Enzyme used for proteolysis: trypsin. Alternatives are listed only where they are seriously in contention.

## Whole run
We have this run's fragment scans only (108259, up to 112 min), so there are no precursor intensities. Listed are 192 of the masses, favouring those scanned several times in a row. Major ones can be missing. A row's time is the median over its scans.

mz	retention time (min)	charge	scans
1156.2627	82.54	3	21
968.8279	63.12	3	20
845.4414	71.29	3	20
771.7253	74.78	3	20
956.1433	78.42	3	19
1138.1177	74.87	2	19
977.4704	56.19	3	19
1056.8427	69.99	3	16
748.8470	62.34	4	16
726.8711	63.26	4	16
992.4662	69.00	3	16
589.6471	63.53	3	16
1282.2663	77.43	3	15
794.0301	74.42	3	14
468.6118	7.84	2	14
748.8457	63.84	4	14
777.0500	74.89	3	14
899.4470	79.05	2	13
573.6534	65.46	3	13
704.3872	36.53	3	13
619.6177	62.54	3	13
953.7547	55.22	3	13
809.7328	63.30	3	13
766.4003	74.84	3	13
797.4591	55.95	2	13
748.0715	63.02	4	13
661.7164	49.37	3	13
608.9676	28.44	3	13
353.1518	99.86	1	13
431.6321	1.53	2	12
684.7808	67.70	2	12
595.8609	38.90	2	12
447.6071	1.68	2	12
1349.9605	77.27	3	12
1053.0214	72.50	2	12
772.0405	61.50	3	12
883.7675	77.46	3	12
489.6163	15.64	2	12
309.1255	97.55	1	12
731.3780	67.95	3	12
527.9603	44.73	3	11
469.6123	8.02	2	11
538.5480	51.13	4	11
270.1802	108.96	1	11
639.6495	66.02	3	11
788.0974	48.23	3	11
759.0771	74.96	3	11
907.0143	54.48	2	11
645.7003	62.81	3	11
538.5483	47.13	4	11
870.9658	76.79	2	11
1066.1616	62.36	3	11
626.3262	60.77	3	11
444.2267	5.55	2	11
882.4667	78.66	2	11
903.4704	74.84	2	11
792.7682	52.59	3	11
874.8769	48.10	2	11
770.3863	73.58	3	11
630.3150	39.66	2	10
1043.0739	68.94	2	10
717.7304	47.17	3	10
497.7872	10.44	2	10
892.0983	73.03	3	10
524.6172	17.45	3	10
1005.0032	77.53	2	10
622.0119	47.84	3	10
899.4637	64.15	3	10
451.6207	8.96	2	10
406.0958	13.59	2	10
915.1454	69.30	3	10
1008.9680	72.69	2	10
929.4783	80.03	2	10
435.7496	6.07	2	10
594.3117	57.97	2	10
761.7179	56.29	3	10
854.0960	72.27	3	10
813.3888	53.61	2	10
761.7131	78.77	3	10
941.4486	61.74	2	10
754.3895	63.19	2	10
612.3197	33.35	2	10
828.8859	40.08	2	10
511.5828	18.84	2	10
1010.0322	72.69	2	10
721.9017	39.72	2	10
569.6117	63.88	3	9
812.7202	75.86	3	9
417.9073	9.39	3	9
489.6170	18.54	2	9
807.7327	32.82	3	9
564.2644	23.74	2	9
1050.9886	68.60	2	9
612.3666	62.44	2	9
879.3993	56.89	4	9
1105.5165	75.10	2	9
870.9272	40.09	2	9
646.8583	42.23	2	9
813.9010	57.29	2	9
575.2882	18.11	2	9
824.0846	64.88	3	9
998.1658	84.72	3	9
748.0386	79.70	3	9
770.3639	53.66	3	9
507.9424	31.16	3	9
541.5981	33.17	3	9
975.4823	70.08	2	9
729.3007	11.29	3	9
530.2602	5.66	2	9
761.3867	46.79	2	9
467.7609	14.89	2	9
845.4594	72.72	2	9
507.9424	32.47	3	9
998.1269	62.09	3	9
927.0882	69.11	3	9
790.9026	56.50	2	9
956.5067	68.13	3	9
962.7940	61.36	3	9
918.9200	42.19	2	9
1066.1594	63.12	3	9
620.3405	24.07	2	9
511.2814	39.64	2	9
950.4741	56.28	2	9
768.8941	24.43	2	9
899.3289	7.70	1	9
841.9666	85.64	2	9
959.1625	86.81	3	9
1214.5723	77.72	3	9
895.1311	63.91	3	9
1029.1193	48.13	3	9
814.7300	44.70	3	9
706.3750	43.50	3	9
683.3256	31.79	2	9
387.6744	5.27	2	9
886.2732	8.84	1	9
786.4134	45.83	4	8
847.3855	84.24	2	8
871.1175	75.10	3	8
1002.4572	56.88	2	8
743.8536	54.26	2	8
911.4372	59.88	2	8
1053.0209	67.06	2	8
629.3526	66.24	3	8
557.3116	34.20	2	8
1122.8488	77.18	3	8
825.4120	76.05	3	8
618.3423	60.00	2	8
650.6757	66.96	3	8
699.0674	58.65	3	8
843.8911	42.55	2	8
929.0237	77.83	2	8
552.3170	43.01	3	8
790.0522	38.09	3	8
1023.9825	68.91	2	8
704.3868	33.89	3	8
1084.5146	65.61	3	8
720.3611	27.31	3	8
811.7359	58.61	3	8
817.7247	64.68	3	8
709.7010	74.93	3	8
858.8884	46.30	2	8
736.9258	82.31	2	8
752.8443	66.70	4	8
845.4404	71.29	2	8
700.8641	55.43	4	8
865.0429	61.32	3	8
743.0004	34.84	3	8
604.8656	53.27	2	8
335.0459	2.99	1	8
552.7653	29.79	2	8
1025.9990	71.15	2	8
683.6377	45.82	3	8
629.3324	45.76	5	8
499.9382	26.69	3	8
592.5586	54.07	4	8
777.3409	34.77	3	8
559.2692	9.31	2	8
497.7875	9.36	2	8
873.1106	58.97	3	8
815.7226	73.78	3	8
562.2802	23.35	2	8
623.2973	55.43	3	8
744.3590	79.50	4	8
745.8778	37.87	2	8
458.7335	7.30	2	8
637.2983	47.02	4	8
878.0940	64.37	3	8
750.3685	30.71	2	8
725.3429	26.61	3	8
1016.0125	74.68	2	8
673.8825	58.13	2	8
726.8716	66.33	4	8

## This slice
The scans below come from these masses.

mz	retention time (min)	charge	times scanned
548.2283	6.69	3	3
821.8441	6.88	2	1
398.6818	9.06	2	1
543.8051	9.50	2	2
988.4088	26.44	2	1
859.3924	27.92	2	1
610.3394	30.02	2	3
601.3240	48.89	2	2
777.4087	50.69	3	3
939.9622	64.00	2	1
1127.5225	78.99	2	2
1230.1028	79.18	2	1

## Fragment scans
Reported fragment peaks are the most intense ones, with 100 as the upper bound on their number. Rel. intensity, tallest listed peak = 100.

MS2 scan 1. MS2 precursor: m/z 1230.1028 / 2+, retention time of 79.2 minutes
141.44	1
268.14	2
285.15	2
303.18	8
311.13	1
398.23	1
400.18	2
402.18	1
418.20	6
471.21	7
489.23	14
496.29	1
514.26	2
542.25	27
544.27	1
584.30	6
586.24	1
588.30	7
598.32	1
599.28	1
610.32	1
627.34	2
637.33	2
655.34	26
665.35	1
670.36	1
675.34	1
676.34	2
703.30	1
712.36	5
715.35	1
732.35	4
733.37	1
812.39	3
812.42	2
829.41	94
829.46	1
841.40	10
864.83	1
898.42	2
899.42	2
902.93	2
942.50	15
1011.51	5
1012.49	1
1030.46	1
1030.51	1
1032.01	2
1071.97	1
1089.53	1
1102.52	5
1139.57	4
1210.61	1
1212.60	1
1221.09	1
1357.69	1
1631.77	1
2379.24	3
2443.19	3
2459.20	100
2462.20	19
Marked peaks: none
Peptide call: no peptide assigned

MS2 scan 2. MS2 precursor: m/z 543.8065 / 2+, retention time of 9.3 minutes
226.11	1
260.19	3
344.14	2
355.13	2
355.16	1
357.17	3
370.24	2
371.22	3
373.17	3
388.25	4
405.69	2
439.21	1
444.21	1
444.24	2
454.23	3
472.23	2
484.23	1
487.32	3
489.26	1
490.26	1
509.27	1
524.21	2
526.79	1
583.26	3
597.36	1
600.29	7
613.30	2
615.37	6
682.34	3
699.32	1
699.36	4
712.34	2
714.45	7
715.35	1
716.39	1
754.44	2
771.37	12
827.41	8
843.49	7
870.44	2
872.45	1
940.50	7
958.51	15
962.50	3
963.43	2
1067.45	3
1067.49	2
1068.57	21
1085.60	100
Marked peaks: 260.19 y2 +LK; 388.25 y3 +Q; 487.32 y4 +V; 615.37 y5 +Q; 714.45 y6 +V; 843.49 y7 +E; 958.51 y8 +D; 373.17 b3 +KDE; 472.23 b4 +V; 600.29 b5 +Q; 699.36 b6 +V; 827.41 b7 +Q; 940.50 b8 +L; 370.24 y3-H2O; 371.22 y3-NH3; 355.16 b3-H2O; 454.23 b4-H2O; 583.26 b5-NH3; 682.34 b6-NH3; 405.69 b7-NH3(2+); 444.24 a4; 344.14 internal DEV; 357.17 internal EVQ
Peptide call: KDEVQVQLK
Est. probability: 0.99
Other candidates: nothing close

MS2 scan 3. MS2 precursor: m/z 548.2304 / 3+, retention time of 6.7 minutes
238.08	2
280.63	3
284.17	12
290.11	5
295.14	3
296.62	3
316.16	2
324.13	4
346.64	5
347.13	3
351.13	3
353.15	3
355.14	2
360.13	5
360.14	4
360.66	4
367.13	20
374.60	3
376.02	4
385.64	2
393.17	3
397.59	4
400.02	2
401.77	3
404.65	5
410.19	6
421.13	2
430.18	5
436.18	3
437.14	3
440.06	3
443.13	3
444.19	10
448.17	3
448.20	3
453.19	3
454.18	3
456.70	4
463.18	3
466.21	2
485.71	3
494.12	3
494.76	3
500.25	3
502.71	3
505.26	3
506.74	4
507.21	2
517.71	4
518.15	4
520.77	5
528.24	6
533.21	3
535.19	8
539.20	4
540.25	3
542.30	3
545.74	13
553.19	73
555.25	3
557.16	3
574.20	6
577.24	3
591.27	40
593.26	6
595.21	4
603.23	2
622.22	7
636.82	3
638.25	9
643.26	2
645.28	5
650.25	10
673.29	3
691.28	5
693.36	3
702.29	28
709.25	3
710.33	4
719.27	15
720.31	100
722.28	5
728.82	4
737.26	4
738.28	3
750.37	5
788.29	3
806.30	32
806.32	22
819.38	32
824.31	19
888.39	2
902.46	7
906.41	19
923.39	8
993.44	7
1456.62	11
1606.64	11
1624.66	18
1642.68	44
Marked peaks: 284.17 y2 +HK; 444.19 y3 +C[+57.0215]; 591.27 y4 +F; 720.31 y5 +E; 360.66 y5(2+); 819.38 y6 +V; 410.19 y6(2+); 906.41 y7 +S; 993.44 y8 +S; 545.74 y9(2+) +P; 1456.62 y13; 324.13 b3 +GEH; 553.19 b6 +GGD; 650.25 b7 +P; 824.31 b9 +SS; 923.39 b10 +V; 702.29 y5-H2O; 888.39 y7-H2O; 535.19 b6-H2O; 719.27 b8-H2O; 360.14 b8-H2O(2+); 806.30 b9-H2O; 453.19 b10-H2O(2+); 517.71 b11-H2O(2+); 1642.68 p; 367.13 internal HGGD; 437.14 internal EFC[+57.0215]; 574.20 internal EFC[+57.0215]H
Peptide call: GEHGGDPSSVEFC[+57.0215]HK
Est. probability: 0.99
Other candidates: nothing close

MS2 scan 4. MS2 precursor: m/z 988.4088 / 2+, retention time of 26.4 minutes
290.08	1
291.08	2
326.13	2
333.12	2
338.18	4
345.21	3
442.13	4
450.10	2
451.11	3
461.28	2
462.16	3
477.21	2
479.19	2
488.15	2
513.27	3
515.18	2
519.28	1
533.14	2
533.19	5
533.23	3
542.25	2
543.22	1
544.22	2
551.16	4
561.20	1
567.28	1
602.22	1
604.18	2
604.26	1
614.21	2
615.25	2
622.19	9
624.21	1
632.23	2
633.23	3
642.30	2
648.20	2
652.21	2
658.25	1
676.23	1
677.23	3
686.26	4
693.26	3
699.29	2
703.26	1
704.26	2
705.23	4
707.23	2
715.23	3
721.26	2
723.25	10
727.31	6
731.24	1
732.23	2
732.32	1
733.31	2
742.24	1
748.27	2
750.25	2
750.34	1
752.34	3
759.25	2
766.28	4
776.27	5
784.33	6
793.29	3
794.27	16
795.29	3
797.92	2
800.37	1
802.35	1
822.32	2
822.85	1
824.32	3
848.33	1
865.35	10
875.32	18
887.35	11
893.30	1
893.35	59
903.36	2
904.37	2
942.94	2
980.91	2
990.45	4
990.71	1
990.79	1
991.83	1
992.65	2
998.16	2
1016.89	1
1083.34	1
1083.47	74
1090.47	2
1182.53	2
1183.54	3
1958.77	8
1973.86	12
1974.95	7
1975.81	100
Marked peaks: 338.18 y2 +YR; 567.28 y5 +GTA; 727.31 y6 +C[+57.0215]; 887.35 y7 +C[+57.0215]; 1083.47 y9 +PV; 542.25 y9(2+); 1182.53 y10 +V; 333.12 b3 +ATC[+57.0215]; 462.16 b4 +E; 622.19 b5 +C[+57.0215]; 723.25 b6 +T; 794.27 b7 +A; 893.35 b8 +V; 533.23 y9-H2O(2+); 604.18 b5-H2O; 705.23 b6-H2O; 776.27 b7-H2O; 875.32 b8-H2O; 766.28 a7; 865.35 a8; 1975.81 p
Peptide call: ATC[+57.0215]EC[+57.0215]TAVPVC[+57.0215]C[+57.0215]GTAYR
Est. probability: 0.99
Other candidates: nothing close

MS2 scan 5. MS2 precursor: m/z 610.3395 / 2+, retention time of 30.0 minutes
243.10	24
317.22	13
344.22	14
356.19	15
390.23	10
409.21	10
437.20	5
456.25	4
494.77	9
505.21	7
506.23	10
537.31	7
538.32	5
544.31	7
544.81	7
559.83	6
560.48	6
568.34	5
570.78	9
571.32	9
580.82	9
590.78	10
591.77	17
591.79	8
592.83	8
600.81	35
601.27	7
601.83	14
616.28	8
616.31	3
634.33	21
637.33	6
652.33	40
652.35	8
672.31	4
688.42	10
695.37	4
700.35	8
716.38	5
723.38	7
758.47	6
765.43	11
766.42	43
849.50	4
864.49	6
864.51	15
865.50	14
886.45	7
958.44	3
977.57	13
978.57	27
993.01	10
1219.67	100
Marked peaks: 537.31 y4; 652.35 y5 +D; 765.43 y6 +L; 864.49 y7 +V; 977.57 y8 +L; 243.10 b2 +NQ; 356.19 b3 +L; 568.34 b5 +VL; 634.33 y5-H2O; 544.31 y9-H2O(2+); 544.81 y9-NH3(2+); 601.83 p-NH3(2+); 1219.67 p
Peptide call: NQLVLDFSRK
Est. probability: 0.99
Other candidates: nothing close

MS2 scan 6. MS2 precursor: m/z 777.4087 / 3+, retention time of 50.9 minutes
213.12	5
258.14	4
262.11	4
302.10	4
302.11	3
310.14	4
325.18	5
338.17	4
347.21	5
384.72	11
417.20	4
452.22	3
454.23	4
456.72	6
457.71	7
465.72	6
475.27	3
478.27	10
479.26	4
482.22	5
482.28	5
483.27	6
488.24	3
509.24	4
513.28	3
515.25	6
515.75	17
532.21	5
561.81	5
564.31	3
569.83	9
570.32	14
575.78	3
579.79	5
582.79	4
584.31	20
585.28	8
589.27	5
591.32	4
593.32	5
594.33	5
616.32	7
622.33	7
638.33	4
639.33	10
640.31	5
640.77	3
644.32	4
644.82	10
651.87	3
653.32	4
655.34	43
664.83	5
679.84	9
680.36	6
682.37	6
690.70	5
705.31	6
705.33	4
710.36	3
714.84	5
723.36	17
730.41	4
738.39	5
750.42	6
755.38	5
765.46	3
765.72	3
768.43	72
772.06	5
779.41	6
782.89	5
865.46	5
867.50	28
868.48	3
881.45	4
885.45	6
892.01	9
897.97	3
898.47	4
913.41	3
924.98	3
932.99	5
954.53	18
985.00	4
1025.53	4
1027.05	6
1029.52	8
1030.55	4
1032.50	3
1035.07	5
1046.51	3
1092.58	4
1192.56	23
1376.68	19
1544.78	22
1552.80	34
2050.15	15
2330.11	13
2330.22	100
Marked peaks: 483.27 y4; 584.31 y5 +T; 655.34 y6 +A; 768.43 y7 +L; 384.72 y7(2+); 867.50 y8 +V; 954.53 y9 +S; 513.28 y10(2+) +A; 569.83 y11(2+) +L; 1035.07 y20(2+); 705.33 b6; 465.72 b9(2+) +PGA; 1029.52 b10 +V; 1192.56 b11 +Y; 653.32 b12(2+) +L; 1376.68 b13 +A; 1092.58 b21(2+); 258.14 y2-NH3; 638.33 y6-NH3; 750.42 y7-H2O; 302.11 b3-NH3; 532.21 b5-NH3; 913.41 b9-NH3; 456.72 b9-H2O(2+); 644.32 b12-H2O(2+); 644.82 b12-NH3(2+); 679.84 b13-H2O(2+); 723.36 b14-H2O(2+); 1544.78 b15-H2O; 865.46 b17-NH3(2+); 2330.22 p; 325.18 internal PGAV
Peptide call: FNGTERPGAVYLASVLATHAQK
Est. probability: 0.99
Other candidates: nothing close

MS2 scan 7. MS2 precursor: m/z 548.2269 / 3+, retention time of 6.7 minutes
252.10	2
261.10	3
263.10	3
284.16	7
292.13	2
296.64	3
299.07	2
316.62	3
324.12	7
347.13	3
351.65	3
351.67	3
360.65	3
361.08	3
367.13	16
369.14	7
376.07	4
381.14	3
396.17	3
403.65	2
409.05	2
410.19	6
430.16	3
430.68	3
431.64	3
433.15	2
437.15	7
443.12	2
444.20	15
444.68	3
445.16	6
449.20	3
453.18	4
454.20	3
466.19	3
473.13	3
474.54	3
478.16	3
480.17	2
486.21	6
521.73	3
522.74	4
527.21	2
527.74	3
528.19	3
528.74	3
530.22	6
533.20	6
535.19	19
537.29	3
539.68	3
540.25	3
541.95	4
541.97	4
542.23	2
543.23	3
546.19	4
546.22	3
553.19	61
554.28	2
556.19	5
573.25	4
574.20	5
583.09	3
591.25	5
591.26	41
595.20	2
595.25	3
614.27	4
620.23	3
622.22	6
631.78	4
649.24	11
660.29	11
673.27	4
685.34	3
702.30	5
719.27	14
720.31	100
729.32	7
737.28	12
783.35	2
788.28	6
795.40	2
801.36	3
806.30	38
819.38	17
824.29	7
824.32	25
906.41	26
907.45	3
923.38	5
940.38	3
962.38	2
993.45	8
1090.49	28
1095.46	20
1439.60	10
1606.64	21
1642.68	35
The same precursor as scan 3 and at about the same time. Shared peaks include that scan's y3, y4, y5, y5(2+), y6, y6(2+), y7 and y8.
Marked peaks: 284.16 y2 +HK; 444.20 y3 +C[+57.0215]; 591.26 y4 +F; 720.31 y5 +E; 360.65 y5(2+); 819.38 y6 +V; 410.19 y6(2+); 906.41 y7 +S; 993.45 y8 +S; 1090.49 y9 +P; 631.78 y11(2+) +GD; 660.29 y12(2+) +G; 486.21 y13(3+) +H; 324.12 b3 +GEH; 553.19 b6 +GGD; 737.28 b8 +PS; 369.14 b8(2+); 824.32 b9 +S; 923.38 b10 +V; 573.25 y4-H2O; 702.30 y5-H2O; 351.65 y5-H2O(2+); 801.36 y6-H2O; 1439.60 y13-NH3; 535.19 b6-H2O; 316.62 b7-H2O(2+); 719.27 b8-H2O; 806.30 b9-H2O; 403.65 b9-H2O(2+); 453.18 b10-H2O(2+); 591.25 b12-H2O(2+); 542.23 p-H2O(3+); 1642.68 p; 367.13 internal HGGD; 437.15 internal EFC[+57.0215]; 445.16 internal FC[+57.0215]H; 574.20 internal EFC[+57.0215]H
Peptide call: GEHGGDPSSVEFC[+57.0215]HK
Est. probability: 0.99
Other candidates: nothing close

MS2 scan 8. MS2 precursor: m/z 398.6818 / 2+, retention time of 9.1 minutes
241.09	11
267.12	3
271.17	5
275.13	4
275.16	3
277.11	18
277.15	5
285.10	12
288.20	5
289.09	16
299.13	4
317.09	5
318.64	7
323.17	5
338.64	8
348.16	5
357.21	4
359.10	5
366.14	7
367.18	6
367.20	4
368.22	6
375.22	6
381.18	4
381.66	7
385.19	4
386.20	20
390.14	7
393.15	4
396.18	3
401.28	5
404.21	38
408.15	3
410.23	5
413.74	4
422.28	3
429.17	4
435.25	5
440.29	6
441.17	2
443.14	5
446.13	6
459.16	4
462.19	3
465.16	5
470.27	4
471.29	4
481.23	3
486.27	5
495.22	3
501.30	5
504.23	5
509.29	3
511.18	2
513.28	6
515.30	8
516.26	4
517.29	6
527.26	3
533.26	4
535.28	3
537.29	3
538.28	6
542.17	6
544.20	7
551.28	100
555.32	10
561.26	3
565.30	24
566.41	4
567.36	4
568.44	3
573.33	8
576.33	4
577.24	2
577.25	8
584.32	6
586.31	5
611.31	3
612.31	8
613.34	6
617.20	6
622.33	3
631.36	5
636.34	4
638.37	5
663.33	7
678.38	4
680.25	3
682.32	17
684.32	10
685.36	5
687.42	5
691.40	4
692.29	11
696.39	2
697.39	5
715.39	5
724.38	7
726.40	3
Marked peaks: none
Peptide call: unassigned

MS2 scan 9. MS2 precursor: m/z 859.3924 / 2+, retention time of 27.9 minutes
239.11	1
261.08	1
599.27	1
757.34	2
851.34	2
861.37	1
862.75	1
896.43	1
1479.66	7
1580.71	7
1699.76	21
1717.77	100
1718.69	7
Marked peaks: 896.43 y8; 1479.66 y13; 1580.71 y14 +T
Peptide call: HTPEIEDQLGYAC[+57.0215]GK
Est. probability: 0.60
Other candidates: something else (prob. 0.40)

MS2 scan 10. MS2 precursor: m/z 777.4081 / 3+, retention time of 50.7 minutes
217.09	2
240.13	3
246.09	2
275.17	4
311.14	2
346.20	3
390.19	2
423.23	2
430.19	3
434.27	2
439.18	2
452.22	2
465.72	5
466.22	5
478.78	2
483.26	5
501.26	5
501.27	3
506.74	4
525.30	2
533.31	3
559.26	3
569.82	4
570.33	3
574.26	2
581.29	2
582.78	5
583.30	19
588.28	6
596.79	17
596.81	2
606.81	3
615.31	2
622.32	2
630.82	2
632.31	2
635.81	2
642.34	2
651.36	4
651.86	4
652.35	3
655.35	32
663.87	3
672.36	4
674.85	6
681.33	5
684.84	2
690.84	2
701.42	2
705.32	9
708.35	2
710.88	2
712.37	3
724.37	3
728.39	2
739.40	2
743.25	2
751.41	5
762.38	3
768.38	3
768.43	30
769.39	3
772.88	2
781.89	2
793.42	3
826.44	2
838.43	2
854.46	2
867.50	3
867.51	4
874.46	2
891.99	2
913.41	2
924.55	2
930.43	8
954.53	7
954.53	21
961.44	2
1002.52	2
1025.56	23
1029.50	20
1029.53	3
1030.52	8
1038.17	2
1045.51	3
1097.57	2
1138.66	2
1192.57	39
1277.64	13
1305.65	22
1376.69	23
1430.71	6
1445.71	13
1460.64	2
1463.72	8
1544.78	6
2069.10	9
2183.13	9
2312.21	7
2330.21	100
Same precursor as scan 6 and at about the same time. Recurring here: that scan's b11, b13, y4, y6, y7, y8, y9 and y11(2+).
Marked peaks: 275.17 y2 +QK; 346.20 y3 +A; 483.26 y4 +H; 655.35 y6 +AT; 768.43 y7 +L; 867.51 y8 +V; 954.53 y9 +S; 1025.56 y10 +A; 1138.66 y11 +L; 569.82 y11(2+); 651.36 y12(2+) +Y; 2069.10 y20; 2183.13 y21 +N; 728.39 y21(3+); 705.32 b6; 930.43 b9 +PGA; 465.72 b9(2+); 1029.50 b10 +V; 1192.57 b11 +Y; 596.79 b11(2+); 1305.65 b12 +L; 1376.69 b13 +A; 1463.72 b14 +S; 781.89 b15(2+) +V; 838.43 b16(2+) +L; 751.41 y7-NH3; 913.41 b9-NH3; 506.74 b10-NH3(2+); 588.28 b11-NH3(2+); 1445.71 b14-H2O; 1544.78 b15-H2O; 772.88 b15-H2O(2+); 2330.21 p; 423.23 internal LATH; 466.22 b9(2+) 13C; 651.86 y12(2+) 13C
Peptide call: FNGTERPGAVYLASVLATHAQK
Est. probability: 0.99
Other candidates: nothing close

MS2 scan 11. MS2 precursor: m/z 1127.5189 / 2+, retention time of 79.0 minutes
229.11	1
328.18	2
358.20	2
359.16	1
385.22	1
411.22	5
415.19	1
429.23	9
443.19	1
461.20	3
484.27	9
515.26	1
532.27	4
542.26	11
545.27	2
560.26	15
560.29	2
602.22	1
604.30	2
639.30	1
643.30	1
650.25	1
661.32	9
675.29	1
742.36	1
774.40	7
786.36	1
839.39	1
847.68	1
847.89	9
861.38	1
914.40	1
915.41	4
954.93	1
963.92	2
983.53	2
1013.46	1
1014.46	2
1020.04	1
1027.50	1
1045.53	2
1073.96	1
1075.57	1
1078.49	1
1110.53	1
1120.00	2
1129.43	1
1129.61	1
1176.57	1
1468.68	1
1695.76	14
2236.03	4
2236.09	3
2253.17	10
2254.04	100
Marked peaks: 604.30 y5; 661.32 y6 +G; 774.40 y7 +I; 1045.53 y10 +GDV; 1176.57 y11 +M; 1468.68 y13 +EY; 847.89 y15(2+) +PE; 963.92 y17(2+) +TM; 1013.46 y18(2+) +V; 229.11 b2 +VE; 328.18 b3 +V; 429.23 b4 +T; 560.26 b5 +M; 786.36 b7 +PE; 915.41 b8 +E; 1078.49 b9 +Y; 359.16 y3-NH3; 643.30 y6-H2O; 1027.50 y10-H2O; 954.93 y17-H2O(2+); 411.22 b4-H2O; 542.26 b5-H2O; 639.30 b6-H2O; 532.27 a5; 461.20 internal EVTM
Peptide call: VEVTMPEEYMGDVIGD[+14.0157]VNSR
Est. probability: 0.85
Other candidates: something else (prob. 0.15)

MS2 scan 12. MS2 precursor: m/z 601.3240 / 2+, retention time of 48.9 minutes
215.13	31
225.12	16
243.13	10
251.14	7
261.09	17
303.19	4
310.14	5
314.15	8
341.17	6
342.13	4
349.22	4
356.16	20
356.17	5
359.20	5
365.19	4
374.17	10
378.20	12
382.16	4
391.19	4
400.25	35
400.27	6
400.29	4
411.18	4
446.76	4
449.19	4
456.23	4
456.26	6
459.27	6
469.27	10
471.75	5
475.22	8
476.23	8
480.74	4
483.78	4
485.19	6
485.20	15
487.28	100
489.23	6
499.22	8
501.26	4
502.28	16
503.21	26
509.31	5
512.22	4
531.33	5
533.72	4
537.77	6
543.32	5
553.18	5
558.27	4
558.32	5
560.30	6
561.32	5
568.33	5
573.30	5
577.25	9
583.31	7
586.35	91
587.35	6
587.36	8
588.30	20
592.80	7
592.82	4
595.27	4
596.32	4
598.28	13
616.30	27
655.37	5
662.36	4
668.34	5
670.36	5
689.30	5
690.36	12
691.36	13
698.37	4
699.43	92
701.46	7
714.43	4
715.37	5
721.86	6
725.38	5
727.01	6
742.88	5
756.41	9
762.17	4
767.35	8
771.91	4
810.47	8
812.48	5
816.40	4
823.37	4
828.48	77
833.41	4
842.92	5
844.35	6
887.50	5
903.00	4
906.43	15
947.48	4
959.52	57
Marked peaks: 400.25 y4; 487.28 y5 +S; 586.35 y6 +V; 699.43 y7 +L; 828.48 y8 +E; 959.52 y9 +M; 243.13 b2 +EI; 374.17 b3 +M; 503.21 b4 +E; 616.30 b5 +L; 715.37 b6 +V; 469.27 y5-H2O; 568.33 y6-H2O; 810.47 y8-H2O; 471.75 y9-NH3(2+); 225.12 b2-H2O; 356.16 b3-H2O; 485.20 b4-H2O; 598.28 b5-H2O; 475.22 a4; 588.30 a5; 592.82 p-NH3(2+); 261.09 internal ME
Peptide call: EIMELVSPVGK
Est. probability: 0.99
Other candidates: nothing close

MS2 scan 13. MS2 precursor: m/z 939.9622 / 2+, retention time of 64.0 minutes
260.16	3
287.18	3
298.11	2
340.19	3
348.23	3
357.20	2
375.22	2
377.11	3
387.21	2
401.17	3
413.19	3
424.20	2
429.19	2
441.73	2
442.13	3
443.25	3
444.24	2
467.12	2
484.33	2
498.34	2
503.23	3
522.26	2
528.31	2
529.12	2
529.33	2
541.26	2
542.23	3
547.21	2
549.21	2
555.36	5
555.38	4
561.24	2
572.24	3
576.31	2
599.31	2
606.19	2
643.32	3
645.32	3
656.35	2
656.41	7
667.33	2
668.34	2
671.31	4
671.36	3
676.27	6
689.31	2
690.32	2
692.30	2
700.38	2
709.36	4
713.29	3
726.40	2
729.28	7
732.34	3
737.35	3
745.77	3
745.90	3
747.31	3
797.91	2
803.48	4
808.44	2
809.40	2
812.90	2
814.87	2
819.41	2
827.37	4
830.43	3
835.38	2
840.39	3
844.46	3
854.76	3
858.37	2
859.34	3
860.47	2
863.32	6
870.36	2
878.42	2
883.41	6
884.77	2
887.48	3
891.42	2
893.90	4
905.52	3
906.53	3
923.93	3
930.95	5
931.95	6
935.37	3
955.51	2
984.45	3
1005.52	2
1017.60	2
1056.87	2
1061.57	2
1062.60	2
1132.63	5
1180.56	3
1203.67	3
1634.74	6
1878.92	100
Marked peaks: none
Peptide call: unknown

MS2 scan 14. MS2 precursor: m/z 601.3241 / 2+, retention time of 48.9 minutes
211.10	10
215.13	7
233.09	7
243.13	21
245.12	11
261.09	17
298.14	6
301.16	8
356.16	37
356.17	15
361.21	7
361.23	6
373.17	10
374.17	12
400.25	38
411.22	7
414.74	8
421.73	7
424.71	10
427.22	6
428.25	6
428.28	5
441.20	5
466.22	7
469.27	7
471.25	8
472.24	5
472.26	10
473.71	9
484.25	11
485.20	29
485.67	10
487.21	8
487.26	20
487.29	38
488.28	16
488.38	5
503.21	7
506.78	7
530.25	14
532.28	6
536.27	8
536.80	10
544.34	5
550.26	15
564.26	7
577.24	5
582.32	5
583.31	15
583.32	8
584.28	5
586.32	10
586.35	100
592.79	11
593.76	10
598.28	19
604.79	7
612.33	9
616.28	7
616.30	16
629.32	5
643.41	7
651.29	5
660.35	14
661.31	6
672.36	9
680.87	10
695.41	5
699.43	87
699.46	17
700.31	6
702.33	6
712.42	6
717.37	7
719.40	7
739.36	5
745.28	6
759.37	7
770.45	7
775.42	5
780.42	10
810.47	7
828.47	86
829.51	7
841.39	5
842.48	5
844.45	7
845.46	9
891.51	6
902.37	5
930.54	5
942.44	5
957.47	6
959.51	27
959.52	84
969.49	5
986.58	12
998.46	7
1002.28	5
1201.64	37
Same precursor as scan 12 and at about the same time. Recurring here: scan 12's b4, b5, y4, y5, y6, y7, y8 and y9.
Marked peaks: 400.25 y4; 487.29 y5 +S; 586.35 y6 +V; 699.43 y7 +L; 828.47 y8 +E; 414.74 y8(2+); 959.52 y9 +M; 536.80 y10(2+) +I; 374.17 b3 +EIM; 503.21 b4 +E; 616.30 b5 +L; 469.27 y5-H2O; 810.47 y8-H2O; 471.25 y9-H2O(2+); 356.16 b3-H2O; 485.20 b4-H2O; 598.28 b5-H2O; 215.13 a2; 1201.64 p
Peptide call: EIMELVSPVGK
Est. probability: 0.99
Other candidates: nothing close

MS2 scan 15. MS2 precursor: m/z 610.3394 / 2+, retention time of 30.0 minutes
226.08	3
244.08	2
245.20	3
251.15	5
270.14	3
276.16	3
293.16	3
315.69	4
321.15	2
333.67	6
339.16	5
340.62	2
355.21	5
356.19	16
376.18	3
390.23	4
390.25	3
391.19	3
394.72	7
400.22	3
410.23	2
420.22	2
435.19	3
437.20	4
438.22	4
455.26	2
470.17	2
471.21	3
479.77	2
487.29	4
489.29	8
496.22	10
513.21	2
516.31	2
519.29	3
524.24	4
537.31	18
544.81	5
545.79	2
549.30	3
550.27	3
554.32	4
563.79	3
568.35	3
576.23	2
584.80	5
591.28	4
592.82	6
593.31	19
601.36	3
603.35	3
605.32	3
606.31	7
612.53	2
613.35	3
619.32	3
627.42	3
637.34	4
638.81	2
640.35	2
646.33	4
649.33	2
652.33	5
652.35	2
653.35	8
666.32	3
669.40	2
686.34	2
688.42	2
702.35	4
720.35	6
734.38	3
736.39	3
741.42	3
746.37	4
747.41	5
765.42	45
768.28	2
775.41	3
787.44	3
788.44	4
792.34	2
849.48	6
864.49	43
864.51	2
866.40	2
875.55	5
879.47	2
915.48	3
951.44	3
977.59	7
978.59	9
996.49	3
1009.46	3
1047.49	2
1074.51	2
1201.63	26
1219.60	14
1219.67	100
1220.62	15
The same precursor as scan 5 and at about the same time. Recurring here: scan 5's b3, b5, y4, y5, y6, y7 and y8.
Marked peaks: 390.25 y3 +SRK; 537.31 y4 +F; 652.35 y5 +D; 765.42 y6 +L; 864.49 y7 +V; 977.59 y8 +L; 489.29 y8(2+); 356.19 b3 +NQL; 455.26 b4 +V; 568.35 b5 +L; 519.29 y4-H2O; 747.41 y6-H2O; 544.81 y9-NH3(2+); 226.08 b2-NH3; 339.16 b3-NH3; 438.22 b4-NH3; 1219.67 p; 978.59 y8 13C
Peptide call: NQLVLDFSRK
Est. probability: 0.99
Other candidates: nothing close

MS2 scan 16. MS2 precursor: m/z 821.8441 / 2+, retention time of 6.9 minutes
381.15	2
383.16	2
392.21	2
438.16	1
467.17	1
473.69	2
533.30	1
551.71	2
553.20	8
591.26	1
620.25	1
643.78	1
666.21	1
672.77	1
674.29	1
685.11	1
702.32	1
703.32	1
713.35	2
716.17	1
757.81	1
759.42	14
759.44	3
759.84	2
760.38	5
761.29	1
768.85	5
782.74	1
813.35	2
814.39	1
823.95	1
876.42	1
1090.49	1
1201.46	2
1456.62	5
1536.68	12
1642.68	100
The same neutral mass as scan 3, at another charge and at about the same time. Shared peaks include that scan's b6, y4 and y13.
Marked peaks: 591.26 y4; 1090.49 y9; 1456.62 y13; 381.15 b4; 438.16 b5 +G; 553.20 b6 +D; 1642.68 p
Peptide call: GEHGGDPSSVEFC[+57.0215]HK
Est. probability: 0.85
Other candidates: something else (prob. 0.15)

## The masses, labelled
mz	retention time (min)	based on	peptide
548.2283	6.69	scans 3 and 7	GEHGGDPSSVEFC[+57.0215]HK
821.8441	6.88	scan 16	GEHGGDPSSVEFC[+57.0215]HK
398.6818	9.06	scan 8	unknown
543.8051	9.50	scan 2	KDEVQVQLK
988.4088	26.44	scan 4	ATC[+57.0215]EC[+57.0215]TAVPVC[+57.0215]C[+57.0215]GTAYR
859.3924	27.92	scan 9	HTPEIEDQLGYAC[+57.0215]GK (uncertain)
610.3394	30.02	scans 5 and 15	NQLVLDFSRK
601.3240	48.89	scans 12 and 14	EIMELVSPVGK
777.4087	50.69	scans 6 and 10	FNGTERPGAVYLASVLATHAQK
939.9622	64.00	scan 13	unknown
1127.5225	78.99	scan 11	VEVTMPEEYMGDVIGD[+14.0157]VNSR
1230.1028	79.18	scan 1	unknown